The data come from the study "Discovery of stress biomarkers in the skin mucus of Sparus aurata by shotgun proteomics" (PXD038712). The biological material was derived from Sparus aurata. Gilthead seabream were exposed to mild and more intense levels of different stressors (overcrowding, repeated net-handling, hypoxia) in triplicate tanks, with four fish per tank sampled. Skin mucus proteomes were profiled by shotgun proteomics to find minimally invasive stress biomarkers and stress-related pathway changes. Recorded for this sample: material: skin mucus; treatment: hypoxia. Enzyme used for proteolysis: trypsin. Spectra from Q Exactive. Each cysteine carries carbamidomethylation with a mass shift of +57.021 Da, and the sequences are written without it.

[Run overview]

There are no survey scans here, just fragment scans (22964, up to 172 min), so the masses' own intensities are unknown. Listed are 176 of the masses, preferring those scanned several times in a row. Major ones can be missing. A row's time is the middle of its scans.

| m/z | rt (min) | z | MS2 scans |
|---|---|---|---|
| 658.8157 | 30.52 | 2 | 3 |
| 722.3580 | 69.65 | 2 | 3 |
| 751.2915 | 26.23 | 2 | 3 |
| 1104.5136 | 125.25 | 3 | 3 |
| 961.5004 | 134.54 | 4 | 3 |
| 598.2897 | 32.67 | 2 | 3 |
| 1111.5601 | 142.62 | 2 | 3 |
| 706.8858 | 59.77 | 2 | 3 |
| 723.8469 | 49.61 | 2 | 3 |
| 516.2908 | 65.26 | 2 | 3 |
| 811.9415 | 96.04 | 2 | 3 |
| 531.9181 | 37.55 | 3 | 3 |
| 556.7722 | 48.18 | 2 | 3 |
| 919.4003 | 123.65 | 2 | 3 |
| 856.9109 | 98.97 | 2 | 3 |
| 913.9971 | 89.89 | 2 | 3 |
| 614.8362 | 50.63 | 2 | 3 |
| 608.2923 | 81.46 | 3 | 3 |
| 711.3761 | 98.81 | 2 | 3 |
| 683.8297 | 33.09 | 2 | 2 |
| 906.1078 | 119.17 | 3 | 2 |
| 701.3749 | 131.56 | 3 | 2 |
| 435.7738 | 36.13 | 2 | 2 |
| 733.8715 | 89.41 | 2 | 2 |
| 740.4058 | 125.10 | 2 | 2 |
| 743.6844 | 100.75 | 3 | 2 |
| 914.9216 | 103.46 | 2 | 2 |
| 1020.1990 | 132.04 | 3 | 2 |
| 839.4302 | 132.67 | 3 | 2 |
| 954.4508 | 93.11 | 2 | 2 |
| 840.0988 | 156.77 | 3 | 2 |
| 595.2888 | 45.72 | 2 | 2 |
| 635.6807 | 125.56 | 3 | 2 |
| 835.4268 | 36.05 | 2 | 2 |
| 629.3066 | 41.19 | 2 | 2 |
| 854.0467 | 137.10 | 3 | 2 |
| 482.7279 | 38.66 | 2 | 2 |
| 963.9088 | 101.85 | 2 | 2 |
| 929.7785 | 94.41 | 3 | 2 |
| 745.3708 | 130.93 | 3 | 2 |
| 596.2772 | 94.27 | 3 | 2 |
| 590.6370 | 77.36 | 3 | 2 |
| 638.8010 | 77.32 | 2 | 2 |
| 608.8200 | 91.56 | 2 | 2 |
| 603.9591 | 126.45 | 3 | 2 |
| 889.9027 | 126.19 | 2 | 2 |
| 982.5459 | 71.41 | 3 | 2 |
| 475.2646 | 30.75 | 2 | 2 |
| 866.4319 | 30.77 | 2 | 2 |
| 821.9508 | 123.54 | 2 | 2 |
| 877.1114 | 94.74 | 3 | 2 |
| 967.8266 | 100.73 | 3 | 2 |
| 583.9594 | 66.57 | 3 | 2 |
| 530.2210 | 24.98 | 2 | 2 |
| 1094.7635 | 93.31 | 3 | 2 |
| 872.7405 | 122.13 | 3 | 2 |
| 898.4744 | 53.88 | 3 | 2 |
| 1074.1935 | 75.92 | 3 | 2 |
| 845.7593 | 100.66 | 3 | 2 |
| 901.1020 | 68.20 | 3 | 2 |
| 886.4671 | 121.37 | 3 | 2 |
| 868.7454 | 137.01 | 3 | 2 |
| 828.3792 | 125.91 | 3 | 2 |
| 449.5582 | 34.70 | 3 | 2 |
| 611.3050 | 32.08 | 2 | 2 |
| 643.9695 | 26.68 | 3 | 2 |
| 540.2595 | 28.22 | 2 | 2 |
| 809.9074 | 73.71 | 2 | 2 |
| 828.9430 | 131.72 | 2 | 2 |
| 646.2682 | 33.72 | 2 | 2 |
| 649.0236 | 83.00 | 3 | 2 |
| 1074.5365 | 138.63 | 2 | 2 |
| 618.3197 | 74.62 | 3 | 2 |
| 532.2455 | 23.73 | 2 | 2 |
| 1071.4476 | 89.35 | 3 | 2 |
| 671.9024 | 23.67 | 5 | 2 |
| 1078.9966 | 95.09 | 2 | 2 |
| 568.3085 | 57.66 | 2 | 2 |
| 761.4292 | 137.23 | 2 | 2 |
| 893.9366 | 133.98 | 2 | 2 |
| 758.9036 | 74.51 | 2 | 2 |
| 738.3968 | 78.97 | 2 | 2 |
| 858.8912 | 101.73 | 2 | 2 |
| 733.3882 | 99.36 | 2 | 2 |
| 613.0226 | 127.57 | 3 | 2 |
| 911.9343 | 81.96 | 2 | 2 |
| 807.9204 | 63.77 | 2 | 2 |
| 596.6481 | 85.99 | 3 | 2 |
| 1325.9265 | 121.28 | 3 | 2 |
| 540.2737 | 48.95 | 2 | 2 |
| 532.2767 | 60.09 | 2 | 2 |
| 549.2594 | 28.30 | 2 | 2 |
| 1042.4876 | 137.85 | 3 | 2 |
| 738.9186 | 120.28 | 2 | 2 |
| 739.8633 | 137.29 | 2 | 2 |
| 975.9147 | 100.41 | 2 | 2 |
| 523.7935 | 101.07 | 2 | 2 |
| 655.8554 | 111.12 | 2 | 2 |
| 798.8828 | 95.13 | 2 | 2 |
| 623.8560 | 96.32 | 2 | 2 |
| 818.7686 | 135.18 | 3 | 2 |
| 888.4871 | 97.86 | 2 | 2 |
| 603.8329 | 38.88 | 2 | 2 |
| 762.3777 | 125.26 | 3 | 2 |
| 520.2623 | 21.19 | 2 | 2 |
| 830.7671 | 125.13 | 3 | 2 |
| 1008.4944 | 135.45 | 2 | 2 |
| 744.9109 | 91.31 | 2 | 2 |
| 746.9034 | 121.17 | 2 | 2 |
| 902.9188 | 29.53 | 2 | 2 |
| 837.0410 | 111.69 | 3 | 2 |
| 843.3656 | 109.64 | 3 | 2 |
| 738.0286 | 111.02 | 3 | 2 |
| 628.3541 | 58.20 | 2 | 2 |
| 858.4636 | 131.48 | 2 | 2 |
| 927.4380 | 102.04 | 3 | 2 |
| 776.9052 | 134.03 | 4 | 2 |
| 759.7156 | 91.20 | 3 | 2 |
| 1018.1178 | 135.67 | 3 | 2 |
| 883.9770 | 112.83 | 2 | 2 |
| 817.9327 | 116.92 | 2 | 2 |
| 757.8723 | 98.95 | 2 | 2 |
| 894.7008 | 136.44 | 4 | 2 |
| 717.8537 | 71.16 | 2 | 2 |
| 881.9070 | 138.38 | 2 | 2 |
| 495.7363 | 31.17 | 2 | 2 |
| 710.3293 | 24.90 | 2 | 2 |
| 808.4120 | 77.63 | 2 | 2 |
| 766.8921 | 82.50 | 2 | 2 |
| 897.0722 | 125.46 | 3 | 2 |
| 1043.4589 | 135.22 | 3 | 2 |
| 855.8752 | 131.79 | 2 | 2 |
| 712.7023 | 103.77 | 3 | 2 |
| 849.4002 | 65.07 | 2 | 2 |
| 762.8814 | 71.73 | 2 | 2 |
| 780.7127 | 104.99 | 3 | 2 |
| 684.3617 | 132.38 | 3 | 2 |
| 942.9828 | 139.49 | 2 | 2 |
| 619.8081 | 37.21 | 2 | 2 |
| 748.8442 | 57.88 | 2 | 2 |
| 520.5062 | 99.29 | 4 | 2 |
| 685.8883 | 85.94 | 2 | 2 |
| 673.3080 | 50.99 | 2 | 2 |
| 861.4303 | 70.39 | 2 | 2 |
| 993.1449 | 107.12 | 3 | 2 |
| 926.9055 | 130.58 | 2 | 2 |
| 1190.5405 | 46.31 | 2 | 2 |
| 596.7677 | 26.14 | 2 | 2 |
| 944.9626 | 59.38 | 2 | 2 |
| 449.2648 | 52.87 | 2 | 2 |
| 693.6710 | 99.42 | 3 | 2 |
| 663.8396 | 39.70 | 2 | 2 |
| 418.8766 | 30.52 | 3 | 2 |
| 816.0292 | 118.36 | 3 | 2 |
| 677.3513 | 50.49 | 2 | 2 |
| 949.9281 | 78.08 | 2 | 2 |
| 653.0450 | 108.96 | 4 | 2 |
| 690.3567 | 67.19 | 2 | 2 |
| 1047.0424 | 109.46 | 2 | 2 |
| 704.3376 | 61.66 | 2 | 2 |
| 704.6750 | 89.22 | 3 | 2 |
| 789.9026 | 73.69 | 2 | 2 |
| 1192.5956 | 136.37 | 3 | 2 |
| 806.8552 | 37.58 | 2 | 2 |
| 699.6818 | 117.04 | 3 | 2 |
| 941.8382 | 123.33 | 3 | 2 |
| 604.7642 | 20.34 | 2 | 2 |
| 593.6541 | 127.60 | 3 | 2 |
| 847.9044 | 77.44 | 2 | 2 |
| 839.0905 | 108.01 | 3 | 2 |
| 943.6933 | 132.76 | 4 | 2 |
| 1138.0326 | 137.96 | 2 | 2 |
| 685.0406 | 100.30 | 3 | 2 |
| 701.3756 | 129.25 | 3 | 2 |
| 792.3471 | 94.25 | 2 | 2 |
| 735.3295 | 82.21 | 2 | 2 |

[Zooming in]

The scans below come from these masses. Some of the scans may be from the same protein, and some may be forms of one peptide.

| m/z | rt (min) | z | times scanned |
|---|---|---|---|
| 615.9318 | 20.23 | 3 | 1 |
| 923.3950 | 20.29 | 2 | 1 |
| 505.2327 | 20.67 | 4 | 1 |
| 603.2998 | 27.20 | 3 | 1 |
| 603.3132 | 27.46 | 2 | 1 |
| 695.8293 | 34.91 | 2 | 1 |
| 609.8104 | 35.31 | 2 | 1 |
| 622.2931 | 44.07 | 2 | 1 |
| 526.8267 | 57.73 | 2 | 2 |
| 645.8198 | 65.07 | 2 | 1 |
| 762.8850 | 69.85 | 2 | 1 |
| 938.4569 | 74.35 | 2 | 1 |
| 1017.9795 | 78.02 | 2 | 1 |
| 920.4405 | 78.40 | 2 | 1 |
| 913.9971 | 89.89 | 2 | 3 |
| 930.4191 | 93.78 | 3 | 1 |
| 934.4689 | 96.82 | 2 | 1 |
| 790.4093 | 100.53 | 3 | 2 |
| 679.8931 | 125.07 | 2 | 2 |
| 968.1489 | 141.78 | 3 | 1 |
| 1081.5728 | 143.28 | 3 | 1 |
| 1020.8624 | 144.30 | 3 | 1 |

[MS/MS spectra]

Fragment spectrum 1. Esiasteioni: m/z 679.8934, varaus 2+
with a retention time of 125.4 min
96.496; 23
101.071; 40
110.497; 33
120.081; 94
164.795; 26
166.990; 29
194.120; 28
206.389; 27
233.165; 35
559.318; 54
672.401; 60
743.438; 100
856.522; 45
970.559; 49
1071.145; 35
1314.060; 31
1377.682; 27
Peaks accounted for: 559.318 -> y5, 672.401 -> y6, 743.438 -> y7, 856.522 -> y8, 970.559 -> y9, 233.165 -> a2, 101.071 -> immonium Q, 120.081 -> immonium F
Interpretation: FLQNLALALAER (90%)

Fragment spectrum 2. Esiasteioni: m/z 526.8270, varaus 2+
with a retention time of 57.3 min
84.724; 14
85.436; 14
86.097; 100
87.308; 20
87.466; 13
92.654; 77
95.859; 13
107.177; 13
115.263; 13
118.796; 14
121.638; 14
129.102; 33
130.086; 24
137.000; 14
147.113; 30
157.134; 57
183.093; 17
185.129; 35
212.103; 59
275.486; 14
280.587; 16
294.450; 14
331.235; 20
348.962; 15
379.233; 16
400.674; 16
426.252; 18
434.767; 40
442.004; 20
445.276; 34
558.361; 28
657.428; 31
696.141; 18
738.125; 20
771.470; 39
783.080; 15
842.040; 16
Peaks accounted for: 147.113 -> y1, 331.235 -> y3, 445.276 -> y4, 558.361 -> y5, 657.428 -> y6, 771.470 -> y7, 434.767 -> y8(2+), 185.129 -> b2, 129.102 -> y1-H2O, 130.086 -> y1-NH3, 426.252 -> y8-NH3(2+), 157.134 -> a2, 212.103 -> int(PN), 86.097 -> immonium L/I
Interpretation: IAPNVINIAK (99%)

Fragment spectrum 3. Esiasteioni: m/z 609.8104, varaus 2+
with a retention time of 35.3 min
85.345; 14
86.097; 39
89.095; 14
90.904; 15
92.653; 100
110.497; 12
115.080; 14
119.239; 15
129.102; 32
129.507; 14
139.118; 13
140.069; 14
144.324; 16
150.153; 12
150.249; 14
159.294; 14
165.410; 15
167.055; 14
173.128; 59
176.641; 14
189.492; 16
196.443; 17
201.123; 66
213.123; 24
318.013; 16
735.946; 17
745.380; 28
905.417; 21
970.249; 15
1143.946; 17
Peaks accounted for: 745.380 -> y7, 905.417 -> y8, 201.123 -> b2, 173.128 -> a2, 86.097 -> immonium L/I
Interpretation: TVLCGSVTPER (90%)

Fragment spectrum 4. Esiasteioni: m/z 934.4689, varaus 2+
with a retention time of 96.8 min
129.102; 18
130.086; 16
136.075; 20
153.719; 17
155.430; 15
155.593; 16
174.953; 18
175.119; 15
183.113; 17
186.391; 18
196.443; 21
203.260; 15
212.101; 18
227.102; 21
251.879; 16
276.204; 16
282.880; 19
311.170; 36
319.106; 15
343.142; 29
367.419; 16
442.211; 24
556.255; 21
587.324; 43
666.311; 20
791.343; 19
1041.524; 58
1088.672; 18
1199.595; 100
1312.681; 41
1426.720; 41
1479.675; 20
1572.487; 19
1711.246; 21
Peaks accounted for: 175.119 -> y1, 587.324 -> y5, 1041.524 -> y9, 1199.595 -> y11, 1312.681 -> y12, 1426.720 -> y13, 343.142 -> b3, 442.211 -> b4, 556.255 -> b5, 212.101 -> int(PN), 227.102 -> int(PE), 311.170 -> int(PNV)
Interpretation: MPNVNISAPEIDANLNR (90%)

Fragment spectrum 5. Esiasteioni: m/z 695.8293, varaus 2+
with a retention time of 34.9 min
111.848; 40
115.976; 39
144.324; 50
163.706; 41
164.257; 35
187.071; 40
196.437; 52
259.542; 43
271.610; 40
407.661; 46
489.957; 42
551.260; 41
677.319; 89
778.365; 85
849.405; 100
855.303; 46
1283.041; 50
Peaks accounted for: 677.319 -> y6, 778.365 -> y7, 849.405 -> y8, 187.071 -> b2
Interpretation: DALNQATSQAESR (90%)

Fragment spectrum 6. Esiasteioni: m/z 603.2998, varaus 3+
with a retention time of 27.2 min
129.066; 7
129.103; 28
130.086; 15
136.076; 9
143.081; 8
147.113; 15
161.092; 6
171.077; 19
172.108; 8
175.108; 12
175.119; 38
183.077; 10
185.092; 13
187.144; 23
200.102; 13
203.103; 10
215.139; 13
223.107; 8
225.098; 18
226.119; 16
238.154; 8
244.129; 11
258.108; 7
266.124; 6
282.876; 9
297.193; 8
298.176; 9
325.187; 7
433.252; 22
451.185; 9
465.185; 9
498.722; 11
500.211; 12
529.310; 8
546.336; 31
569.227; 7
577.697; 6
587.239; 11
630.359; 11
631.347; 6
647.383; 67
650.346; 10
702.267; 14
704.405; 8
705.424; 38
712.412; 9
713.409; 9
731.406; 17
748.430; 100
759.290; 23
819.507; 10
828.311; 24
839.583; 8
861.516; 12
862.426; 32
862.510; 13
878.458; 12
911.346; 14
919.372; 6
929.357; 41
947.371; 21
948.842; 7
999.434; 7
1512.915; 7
Peaks accounted for: 175.119 -> y1, 433.252 -> y3, 546.336 -> y4, 647.383 -> y5, 748.430 -> y6, 861.516 -> y7, 225.098 -> b2, 500.211 -> b5, 587.239 -> b6, 702.267 -> b7, 759.290 -> b8, 947.371 -> b10, 529.310 -> y4-NH3, 630.359 -> y5-NH3, 731.406 -> y6-NH3, 569.227 -> b6-H2O, 828.311 -> b9-H2O, 929.357 -> b10-H2O, 465.185 -> b10-H2O(2+), 919.372 -> a10, 175.108 -> int(TT-CO), 185.092 -> int(TT-H2O), 187.144 -> int(TI-CO), 203.103 -> int(TT), 215.139 -> int(TI)
Interpretation: HSSTSSDGSTITTITR(+0.98)R (85%)

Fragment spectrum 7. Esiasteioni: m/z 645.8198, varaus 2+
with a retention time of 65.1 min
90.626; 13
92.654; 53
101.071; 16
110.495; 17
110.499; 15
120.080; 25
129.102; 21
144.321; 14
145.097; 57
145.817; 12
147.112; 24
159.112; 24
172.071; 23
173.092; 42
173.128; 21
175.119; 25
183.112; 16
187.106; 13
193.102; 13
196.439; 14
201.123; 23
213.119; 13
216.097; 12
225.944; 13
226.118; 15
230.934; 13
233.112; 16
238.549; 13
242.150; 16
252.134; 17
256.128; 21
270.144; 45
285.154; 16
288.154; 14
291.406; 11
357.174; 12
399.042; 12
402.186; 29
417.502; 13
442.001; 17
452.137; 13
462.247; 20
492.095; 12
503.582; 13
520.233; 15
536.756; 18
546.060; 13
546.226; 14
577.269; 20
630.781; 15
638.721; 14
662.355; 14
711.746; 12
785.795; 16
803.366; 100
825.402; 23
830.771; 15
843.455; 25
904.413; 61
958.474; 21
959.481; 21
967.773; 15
Peaks accounted for: 175.119 -> y1, 462.247 -> y3, 577.269 -> y4, 803.366 -> y6, 402.186 -> y6(2+), 904.413 -> y7, 201.123 -> b2, 288.154 -> b3, 536.756 -> y9-H2O(2+), 183.112 -> b2-H2O, 270.144 -> b3-H2O, 173.128 -> a2
Interpretation: LSSVTPEDWTR (99%)

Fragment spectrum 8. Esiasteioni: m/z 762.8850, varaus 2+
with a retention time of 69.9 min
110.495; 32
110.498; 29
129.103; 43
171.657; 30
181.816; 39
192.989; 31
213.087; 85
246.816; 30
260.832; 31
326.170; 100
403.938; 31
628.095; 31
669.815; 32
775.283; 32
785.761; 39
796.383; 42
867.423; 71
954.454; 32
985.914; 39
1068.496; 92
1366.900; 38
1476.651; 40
Peaks accounted for: 796.383 -> y7, 867.423 -> y8, 954.454 -> y9, 1068.496 -> y10, 129.103 -> y1-H2O, 213.087 -> b2-H2O, 326.170 -> b3-H2O
Interpretation: ETLLNSATTSLCSK (90%)

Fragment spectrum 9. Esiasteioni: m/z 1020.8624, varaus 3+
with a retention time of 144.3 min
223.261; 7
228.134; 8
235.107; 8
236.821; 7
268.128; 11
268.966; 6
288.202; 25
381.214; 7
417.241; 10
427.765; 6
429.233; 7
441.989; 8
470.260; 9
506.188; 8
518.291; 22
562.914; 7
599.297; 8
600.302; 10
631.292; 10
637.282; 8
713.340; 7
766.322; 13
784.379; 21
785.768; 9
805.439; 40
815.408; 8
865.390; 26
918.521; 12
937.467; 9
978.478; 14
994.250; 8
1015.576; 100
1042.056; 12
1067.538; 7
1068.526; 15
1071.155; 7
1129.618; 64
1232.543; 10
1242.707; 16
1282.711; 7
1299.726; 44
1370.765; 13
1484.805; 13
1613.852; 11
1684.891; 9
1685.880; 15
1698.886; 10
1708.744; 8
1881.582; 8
Peaks accounted for: 288.202 -> y2, 417.241 -> y3, 518.291 -> y4, 805.439 -> y7, 918.521 -> y8, 1015.576 -> y9, 1129.618 -> y10, 1242.707 -> y11, 1299.726 -> y12, 1370.765 -> y13, 1484.805 -> y14, 1613.852 -> y15, 1684.891 -> y16, 1042.056 -> y20(2+), 235.107 -> b2, 637.282 -> b6, 766.322 -> b7, 865.390 -> b8, 978.478 -> b9, 1282.711 -> y12-NH3, 506.188 -> b5-H2O, 228.134 -> int(LN), 429.233 -> int(SLEV), 470.260 -> int(PSTLA), 1685.880 -> y16 M+1
Interpretation: AYSDSLEVIPSTLAENAGLNPISTVTELR (99%)

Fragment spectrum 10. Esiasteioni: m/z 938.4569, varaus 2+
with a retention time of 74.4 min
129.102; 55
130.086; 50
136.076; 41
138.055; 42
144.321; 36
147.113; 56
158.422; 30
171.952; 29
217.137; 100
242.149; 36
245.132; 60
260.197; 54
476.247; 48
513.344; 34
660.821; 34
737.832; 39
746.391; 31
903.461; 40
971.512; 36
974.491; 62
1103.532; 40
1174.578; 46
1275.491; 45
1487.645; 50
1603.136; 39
Peaks accounted for: 147.113 -> y1, 476.247 -> y5, 903.461 -> y9, 974.491 -> y10, 1103.532 -> y11, 1174.578 -> y12, 245.132 -> b2, 129.102 -> y1-H2O, 130.086 -> y1-NH3, 217.137 -> a2, 242.149 -> int(QL)
Interpretation: MLIDTQAEAADQLGTNGK (90%)

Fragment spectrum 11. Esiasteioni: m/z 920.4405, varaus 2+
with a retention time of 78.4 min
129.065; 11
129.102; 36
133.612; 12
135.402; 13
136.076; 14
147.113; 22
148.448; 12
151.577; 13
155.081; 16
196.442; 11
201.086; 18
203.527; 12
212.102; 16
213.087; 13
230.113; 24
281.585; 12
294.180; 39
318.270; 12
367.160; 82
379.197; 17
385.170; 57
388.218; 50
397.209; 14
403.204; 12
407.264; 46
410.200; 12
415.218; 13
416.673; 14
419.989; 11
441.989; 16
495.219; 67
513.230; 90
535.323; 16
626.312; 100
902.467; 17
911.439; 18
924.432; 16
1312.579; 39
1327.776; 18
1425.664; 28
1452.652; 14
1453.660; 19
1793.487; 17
Peaks accounted for: 147.113 -> y1, 388.218 -> y4, 1312.579 -> y12, 1425.664 -> y13, 201.086 -> b2, 415.218 -> b4, 1452.652 -> b13, 129.102 -> y1-H2O, 397.209 -> b4-H2O, 911.439 -> precursor-H2O(2+), 1453.660 -> b13 M+1
Interpretation: EALTLCEVEVTGQPSGK with a sodium ion in place of a proton (+21.982 Da) (unlocalised) (40%)

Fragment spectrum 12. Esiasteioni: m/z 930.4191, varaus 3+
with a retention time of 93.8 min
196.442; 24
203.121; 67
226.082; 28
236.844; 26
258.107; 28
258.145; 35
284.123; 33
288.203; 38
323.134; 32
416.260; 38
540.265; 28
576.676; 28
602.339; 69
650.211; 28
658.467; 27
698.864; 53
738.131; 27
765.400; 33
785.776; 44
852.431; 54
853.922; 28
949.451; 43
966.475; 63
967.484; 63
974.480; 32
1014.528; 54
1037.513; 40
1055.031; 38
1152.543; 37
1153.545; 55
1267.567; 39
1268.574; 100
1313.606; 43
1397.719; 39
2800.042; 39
Peaks accounted for: 288.203 -> y2, 416.260 -> y3, 602.339 -> y4, 765.400 -> y5, 852.431 -> y6, 966.475 -> y7, 1037.513 -> y8, 1152.543 -> y9, 1267.567 -> y10, 949.451 -> y7-NH3, 258.145 -> int(VTG), 967.484 -> y7 M+1
Interpretation: YGSGSGQQSVTGVENADDANSYWQIR (90%)

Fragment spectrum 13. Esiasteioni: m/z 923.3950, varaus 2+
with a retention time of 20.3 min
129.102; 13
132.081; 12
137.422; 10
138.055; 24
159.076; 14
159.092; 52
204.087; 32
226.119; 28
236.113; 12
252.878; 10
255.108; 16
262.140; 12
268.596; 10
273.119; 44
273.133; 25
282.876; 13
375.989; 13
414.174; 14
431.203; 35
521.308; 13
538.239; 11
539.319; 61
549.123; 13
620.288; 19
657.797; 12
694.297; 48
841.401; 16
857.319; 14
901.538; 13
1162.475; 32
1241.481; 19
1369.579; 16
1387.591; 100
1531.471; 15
Peaks accounted for: 262.140 -> y2, 620.288 -> y5, 1162.475 -> y10, 1387.591 -> y12, 694.297 -> y12(2+), 159.076 -> b2, 273.119 -> b3, 129.102 -> y1-H2O, 1369.579 -> y12-H2O, 255.108 -> b3-H2O, 538.239 -> b5-H2O, 226.119 -> int(PQ), 159.092 -> immonium W
Interpretation: ASNWPQGSCTHTQEDK (90%)

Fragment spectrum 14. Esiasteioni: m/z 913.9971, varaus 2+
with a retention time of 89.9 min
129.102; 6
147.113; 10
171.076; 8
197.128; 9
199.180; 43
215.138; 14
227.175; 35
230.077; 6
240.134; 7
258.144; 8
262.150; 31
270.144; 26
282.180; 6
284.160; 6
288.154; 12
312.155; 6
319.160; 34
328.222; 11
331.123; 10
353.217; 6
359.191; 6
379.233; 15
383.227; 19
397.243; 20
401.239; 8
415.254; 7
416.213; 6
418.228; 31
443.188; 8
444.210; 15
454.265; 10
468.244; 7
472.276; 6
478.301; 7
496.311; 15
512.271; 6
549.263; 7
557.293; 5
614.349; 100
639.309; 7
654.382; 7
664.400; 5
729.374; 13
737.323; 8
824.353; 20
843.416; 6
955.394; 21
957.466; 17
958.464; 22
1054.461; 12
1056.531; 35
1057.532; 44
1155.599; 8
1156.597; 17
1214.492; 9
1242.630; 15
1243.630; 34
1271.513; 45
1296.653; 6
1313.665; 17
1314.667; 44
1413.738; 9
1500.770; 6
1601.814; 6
Peaks accounted for: 147.113 -> y1, 319.160 -> y3, 418.228 -> y4, 614.349 -> y6, 729.374 -> y7, 843.416 -> y8, 957.466 -> y9, 1056.531 -> y10, 1155.599 -> y11, 1242.630 -> y12, 1313.665 -> y13, 227.175 -> b2, 328.222 -> b3, 415.254 -> b4, 129.102 -> y1-H2O, 397.243 -> b4-H2O, 496.311 -> b5-H2O, 654.382 -> b7-H2O, 199.180 -> a2, 197.128 -> int(PV), 230.077 -> int(ND), 240.134 -> int(SVA-H2O), 258.144 -> int(SVA), 270.144 -> int(TSV-H2O), 288.154 -> int(TSV), 312.155 -> int(DPV), 353.217 -> int(PVVG), 359.191 -> int(TSVA), 401.239 -> int(ITSV), 443.188 -> int(VNND), 468.244 -> int(PVVGD), 1057.532 -> y10 M+1
Interpretation: LITSVASVVNNDPVVGDK (99%)
Apparently also in the isolation window: ITDNIGCVMSGMTADSR, 2+, precursor 914.40. Ions: 215.138 -> b2, 262.150 -> y2, 444.210 -> b4, 549.263 -> y5, 557.293 -> b5, 737.323 -> y7, 824.353 -> y8, 955.394 -> y9, 1054.461 -> y10, 1214.492 -> y11, 1271.513 -> y12

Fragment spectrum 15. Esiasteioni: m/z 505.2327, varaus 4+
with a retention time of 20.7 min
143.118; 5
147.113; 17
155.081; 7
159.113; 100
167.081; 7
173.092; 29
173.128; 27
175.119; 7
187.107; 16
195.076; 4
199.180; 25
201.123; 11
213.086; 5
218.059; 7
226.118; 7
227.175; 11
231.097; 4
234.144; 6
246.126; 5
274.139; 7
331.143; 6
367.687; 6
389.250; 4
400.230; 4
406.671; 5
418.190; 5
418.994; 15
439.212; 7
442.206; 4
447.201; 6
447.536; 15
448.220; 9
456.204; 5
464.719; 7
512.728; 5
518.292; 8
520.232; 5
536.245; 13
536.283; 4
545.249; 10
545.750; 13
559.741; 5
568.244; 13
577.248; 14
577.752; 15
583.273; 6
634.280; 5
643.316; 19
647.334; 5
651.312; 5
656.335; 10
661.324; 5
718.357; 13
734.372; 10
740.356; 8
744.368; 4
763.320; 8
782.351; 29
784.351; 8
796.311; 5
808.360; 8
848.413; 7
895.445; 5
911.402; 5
Peaks accounted for: 147.113 -> y1, 389.250 -> y3, 518.292 -> y4, 647.334 -> y5, 734.372 -> y6, 367.687 -> y6(2+), 848.413 -> y7, 218.059 -> b2, 331.143 -> b3, 406.671 -> b7(2+), 911.402 -> b8, 456.204 -> b8(2+), 520.232 -> b9(2+), 545.249 -> y9-H2O(2+), 545.750 -> y9-NH3(2+), 447.201 -> b8-H2O(2+)
Interpretation: CGLTEHNVQMNSEENKK (99%)

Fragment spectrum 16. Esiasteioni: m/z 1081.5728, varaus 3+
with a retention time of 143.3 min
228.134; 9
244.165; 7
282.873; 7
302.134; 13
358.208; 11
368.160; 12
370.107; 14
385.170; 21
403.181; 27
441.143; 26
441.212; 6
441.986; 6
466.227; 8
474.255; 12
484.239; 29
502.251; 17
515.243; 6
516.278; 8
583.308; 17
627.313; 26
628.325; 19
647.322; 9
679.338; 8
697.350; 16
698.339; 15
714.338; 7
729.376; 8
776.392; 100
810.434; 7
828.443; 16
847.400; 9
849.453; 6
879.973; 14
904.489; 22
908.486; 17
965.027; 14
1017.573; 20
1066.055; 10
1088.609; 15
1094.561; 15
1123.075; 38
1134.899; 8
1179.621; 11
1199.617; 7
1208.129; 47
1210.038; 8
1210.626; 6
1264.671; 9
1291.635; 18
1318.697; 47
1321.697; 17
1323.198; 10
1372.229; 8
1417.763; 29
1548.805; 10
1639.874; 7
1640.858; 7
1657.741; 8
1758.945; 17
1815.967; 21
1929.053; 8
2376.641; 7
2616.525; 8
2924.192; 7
Peaks accounted for: 244.165 -> y2, 358.208 -> y4, 516.278 -> y6, 679.338 -> y7, 776.392 -> y8, 904.489 -> y9, 1017.573 -> y10, 1088.609 -> y11, 1318.697 -> y13, 1417.763 -> y14, 1548.805 -> y15, 1758.945 -> y17, 879.973 -> y17(2+), 1815.967 -> y18, 908.486 -> y18(2+), 1929.053 -> y19, 965.027 -> y19(2+), 1066.055 -> y21(2+), 1094.561 -> y22(2+), 1123.075 -> y23(2+), 1179.621 -> y24(2+), 1208.129 -> y25(2+), 1264.671 -> y26(2+), 1321.697 -> y27(2+), 403.181 -> b4, 502.251 -> b5, 828.443 -> b8, 1199.617 -> b13, 385.170 -> b4-H2O, 484.239 -> b5-H2O, 583.308 -> b6-H2O, 697.350 -> b7-H2O, 698.339 -> b7-NH3, 810.434 -> b8-H2O, 474.255 -> a5, 228.134 -> int(NI), 302.134 -> int(SDV)
Interpretation: SISDVVNIGIGGSDLGPLMVTEALKPYSAGGPK (99%)

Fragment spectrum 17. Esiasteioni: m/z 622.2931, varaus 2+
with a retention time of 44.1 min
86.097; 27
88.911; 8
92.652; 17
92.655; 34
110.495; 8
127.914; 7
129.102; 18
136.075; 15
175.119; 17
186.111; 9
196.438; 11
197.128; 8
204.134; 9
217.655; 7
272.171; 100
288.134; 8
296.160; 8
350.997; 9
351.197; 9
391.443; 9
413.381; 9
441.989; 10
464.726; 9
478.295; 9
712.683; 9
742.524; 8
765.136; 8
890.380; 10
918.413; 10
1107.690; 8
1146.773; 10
Peaks accounted for: no ion series assigned
Interpretation: no confident match

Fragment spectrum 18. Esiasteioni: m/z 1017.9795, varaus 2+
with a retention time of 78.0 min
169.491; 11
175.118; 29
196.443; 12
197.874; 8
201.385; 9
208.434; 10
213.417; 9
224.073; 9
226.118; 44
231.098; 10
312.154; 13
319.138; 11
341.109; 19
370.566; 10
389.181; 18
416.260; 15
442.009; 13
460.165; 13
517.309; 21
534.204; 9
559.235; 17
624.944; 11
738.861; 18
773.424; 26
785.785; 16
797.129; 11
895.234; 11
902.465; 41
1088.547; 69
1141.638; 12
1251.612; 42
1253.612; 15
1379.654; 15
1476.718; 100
Peaks accounted for: 175.118 -> y1, 416.260 -> y3, 517.309 -> y4, 773.424 -> y6, 902.465 -> y7, 1088.547 -> y8, 1251.612 -> y9, 1379.654 -> y10, 1476.718 -> y11, 738.861 -> y11(2+), 559.235 -> b5, 312.154 -> b3-H2O, 226.118 -> int(PQ), 231.098 -> int(TE), 389.181 -> int(PQY), 460.165 -> int(TEND)
Interpretation: VTENDPQYWEQQTQIR (99%)

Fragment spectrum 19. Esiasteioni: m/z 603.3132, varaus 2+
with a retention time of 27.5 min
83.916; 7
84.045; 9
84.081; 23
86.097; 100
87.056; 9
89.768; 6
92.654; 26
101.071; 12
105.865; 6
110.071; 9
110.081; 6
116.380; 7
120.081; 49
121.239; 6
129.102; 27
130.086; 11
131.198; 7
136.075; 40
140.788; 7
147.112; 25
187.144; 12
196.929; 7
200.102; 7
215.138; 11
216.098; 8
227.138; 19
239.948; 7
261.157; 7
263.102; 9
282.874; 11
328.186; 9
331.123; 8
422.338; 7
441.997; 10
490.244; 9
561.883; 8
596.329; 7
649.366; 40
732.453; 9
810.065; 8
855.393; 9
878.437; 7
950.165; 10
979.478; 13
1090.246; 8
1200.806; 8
Peaks accounted for: 147.112 -> y1, 649.366 -> y5, 878.437 -> y7, 979.478 -> y8, 490.244 -> y8(2+), 227.138 -> b2, 328.186 -> b3, 129.102 -> y1-H2O, 130.086 -> y1-NH3, 187.144 -> int(LT-CO), 215.138 -> int(LT), 216.098 -> int(TN), 331.123 -> int(TND), 84.081 -> immonium K-NH3, 86.097 -> immonium L/I, 87.056 -> immonium N, 136.075 -> immonium Y
Interpretation: (+42.01)-ALTNDPNYKK (90%)

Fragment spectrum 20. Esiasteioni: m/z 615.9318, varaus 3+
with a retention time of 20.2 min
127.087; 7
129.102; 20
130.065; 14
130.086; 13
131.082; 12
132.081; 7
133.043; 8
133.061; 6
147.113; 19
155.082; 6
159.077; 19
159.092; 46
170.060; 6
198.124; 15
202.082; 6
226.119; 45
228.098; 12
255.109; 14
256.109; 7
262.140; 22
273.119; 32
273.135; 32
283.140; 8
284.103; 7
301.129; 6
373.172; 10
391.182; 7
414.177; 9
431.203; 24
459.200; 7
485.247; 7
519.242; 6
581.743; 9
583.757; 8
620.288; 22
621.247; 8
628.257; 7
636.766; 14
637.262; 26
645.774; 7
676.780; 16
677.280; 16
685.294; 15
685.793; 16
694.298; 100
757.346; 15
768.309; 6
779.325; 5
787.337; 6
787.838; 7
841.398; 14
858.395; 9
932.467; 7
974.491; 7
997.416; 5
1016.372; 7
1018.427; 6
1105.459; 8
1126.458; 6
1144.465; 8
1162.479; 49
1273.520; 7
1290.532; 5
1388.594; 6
Same neutral mass as scan 13, in a different charge state and at about the same time. Shared peaks include that scan's b2, b3, y2, y5, y10 and y12(2+).
Peaks accounted for: 147.113 -> y1, 262.140 -> y2, 391.182 -> y3, 519.242 -> y4, 620.288 -> y5, 757.346 -> y6, 858.395 -> y7, 1018.427 -> y8, 1105.459 -> y9, 1162.479 -> y10, 581.743 -> y10(2+), 1290.532 -> y11, 645.774 -> y11(2+), 694.298 -> y12(2+), 787.337 -> y13(2+), 159.077 -> b2, 273.119 -> b3, 459.200 -> b4, 129.102 -> y1-H2O, 130.086 -> y1-NH3, 373.172 -> y3-H2O, 1144.465 -> y10-H2O, 1273.520 -> y11-NH3, 636.766 -> y11-H2O(2+), 637.262 -> y11-NH3(2+), 685.294 -> y12-H2O(2+), 255.109 -> b3-H2O, 131.082 -> a2, 431.203 -> a4, 198.124 -> int(PQ-CO), 202.082 -> int(SN), 226.119 -> int(PQ), 273.135 -> int(NW-CO), 283.140 -> int(PQG), 301.129 -> int(NW), 133.043 -> immonium C(cam), 159.092 -> immonium W, 685.793 -> y12-H2O(2+) M+1, 787.838 -> y13(2+) M+1
Interpretation: ASNWPQGSCTHTQEDK (99%)

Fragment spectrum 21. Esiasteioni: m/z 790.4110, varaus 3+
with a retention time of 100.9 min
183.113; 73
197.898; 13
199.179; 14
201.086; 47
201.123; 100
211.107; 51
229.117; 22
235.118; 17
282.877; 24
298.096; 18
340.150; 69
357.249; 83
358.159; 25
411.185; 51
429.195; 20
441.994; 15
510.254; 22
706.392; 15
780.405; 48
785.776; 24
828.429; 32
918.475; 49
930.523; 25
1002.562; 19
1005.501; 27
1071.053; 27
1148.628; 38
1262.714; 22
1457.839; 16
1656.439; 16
Peaks accounted for: 357.249 -> y3, 930.523 -> y9, 1148.628 -> y11, 828.429 -> y15(2+), 1071.053 -> y20(2+), 229.117 -> b2, 358.159 -> b3, 429.195 -> b4, 211.107 -> b2-H2O, 340.150 -> b3-H2O, 411.185 -> b4-H2O, 510.254 -> b5-H2O, 201.123 -> a2, 201.086 -> int(EA), 235.118 -> int(PH), 298.096 -> int(HC)
Interpretation: EVEAVVSPHCIFASNTSALPIK (90%)

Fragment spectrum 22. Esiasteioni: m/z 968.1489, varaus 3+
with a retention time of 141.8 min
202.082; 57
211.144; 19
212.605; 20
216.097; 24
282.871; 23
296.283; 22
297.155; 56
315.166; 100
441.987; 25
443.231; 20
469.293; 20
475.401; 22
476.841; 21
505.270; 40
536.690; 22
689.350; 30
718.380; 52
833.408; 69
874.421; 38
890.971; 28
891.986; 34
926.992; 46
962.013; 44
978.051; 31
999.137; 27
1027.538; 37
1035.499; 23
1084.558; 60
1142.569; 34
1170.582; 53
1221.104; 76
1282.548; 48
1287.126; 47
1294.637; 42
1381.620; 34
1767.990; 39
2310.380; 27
Peaks accounted for: 890.971 -> y15(2+), 962.013 -> y17(2+), 1027.538 -> y18(2+), 1084.558 -> y19(2+), 1170.582 -> y21(2+), 1221.104 -> y22(2+), 1294.637 -> y23(2+), 202.082 -> b2, 315.166 -> b3, 297.155 -> b3-H2O
Interpretation: NSLFTGDNMAAGQFSFQRPLFVLADR (90%)
Apparently also in the isolation window: YTNLSYIGEGAYGMVCSAMDNVTTQR, 3+, precursor 967.77. Ions: 505.270 -> y4, 718.380 -> y6, 833.408 -> y7, 1282.548 -> y11, 1381.620 -> y12

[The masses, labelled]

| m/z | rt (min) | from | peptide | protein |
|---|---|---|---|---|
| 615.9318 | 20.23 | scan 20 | ASNWPQGSCTHTQEDK | Fucolectin tachylectin-4 pentraxin-1 domain-containing protein (A0A671XPW7) |
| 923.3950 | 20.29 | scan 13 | ASNWPQGSCTHTQEDK | Fucolectin tachylectin-4 pentraxin-1 domain-containing protein (A0A671XPW7) |
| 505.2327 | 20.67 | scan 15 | CGLTEHNVQMNSEENKK | TES |
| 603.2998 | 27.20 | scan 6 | HSSTSSDGSTITTITR(+0.98)R | AHNAK |
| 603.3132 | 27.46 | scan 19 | (+42.01)-ALTNDPNYKK | GPI |
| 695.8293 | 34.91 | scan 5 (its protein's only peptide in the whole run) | DALNQATSQAESR | Ribosome binding protein 1b (A0A671V3Q8) (rests on one peptide) |
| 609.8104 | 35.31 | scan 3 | TVLCGSVTPER | TCEA1 |
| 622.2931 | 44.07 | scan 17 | no label | - |
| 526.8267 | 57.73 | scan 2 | IAPNVINIAK | Fucolectin tachylectin-4 pentraxin-1 domain-containing protein (A0A671XPW7) |
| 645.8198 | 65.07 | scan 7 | LSSVTPEDWTR | H-2 class I histocompatibility antigen, Q9 alpha chain-like (A0A671XE86) |
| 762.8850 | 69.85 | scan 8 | ETLLNSATTSLCSK | CCT4 |
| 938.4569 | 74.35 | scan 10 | MLIDTQAEAADQLGTNGK | RAP1GDS1 |
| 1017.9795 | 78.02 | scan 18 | VTENDPQYWEQQTQIR | H-2 class I histocompatibility antigen, Q9 alpha chain-like (A0A671XE86) |
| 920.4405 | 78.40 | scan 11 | EALTLCEVEVTGQPSGK with a sodium ion in place of a proton (+21.982 Da) (unlocalised) (only a guess) | Fucolectin tachylectin-4 pentraxin-1 domain-containing protein (A0A671XPW7), if the peptide is right |
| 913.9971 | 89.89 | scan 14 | LITSVASVVNNDPVVGDK | PYGL |
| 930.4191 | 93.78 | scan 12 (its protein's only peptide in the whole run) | YGSGSGQQSVTGVENADDANSYWQIR | SDF2L1 (rests on one peptide) |
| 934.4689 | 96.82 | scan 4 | MPNVNISAPEIDANLNR | AHNAK |
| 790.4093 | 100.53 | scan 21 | EVEAVVSPHCIFASNTSALPIK | HADHA |
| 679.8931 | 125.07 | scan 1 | FLQNLALALAER | Alpha-2 globin (Q19LH2) |
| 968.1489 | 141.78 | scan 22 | NSLFTGDNMAAGQFSFQRPLFVLADR | SCFD1 |
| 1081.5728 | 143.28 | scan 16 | SISDVVNIGIGGSDLGPLMVTEALKPYSAGGPK | GPI |
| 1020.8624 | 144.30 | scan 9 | AYSDSLEVIPSTLAENAGLNPISTVTELR | CCT4 |

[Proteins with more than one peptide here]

- Scans 2, 13 and 20: 2 peptides of Fucolectin tachylectin-4 pentraxin-1 domain-containing protein (A0A671XPW7). These scans cover residues 50-65 and 166-175 of its 322 residues. Scan 11 may belong here too.
- Scans 4 and 6: 2 peptides of AHNAK nucleoprotein (AHNAK, A0A671VWS5). These scans cover residues 95-111 and 6270-6286 of its 6582 residues.
- Scans 7 and 18: 2 peptides of H-2 class I histocompatibility antigen, Q9 alpha chain-like (LOC115579423, A0A671XE86). These scans cover residues 71-86 and 265-275 of its 374 residues.
- Scans 8 and 9: 2 peptides of T-complex protein 1 subunit delta (CCT4, A0A671TEU4). These scans cover residues 163-176 and 455-483 of its 541 residues.
- Scans 16 and 19: 2 peptides of Glucose-6-phosphate isomerase (GPI, A0A671TGH4). These scans cover residues 2-11 and 145-177 of its 557 residues.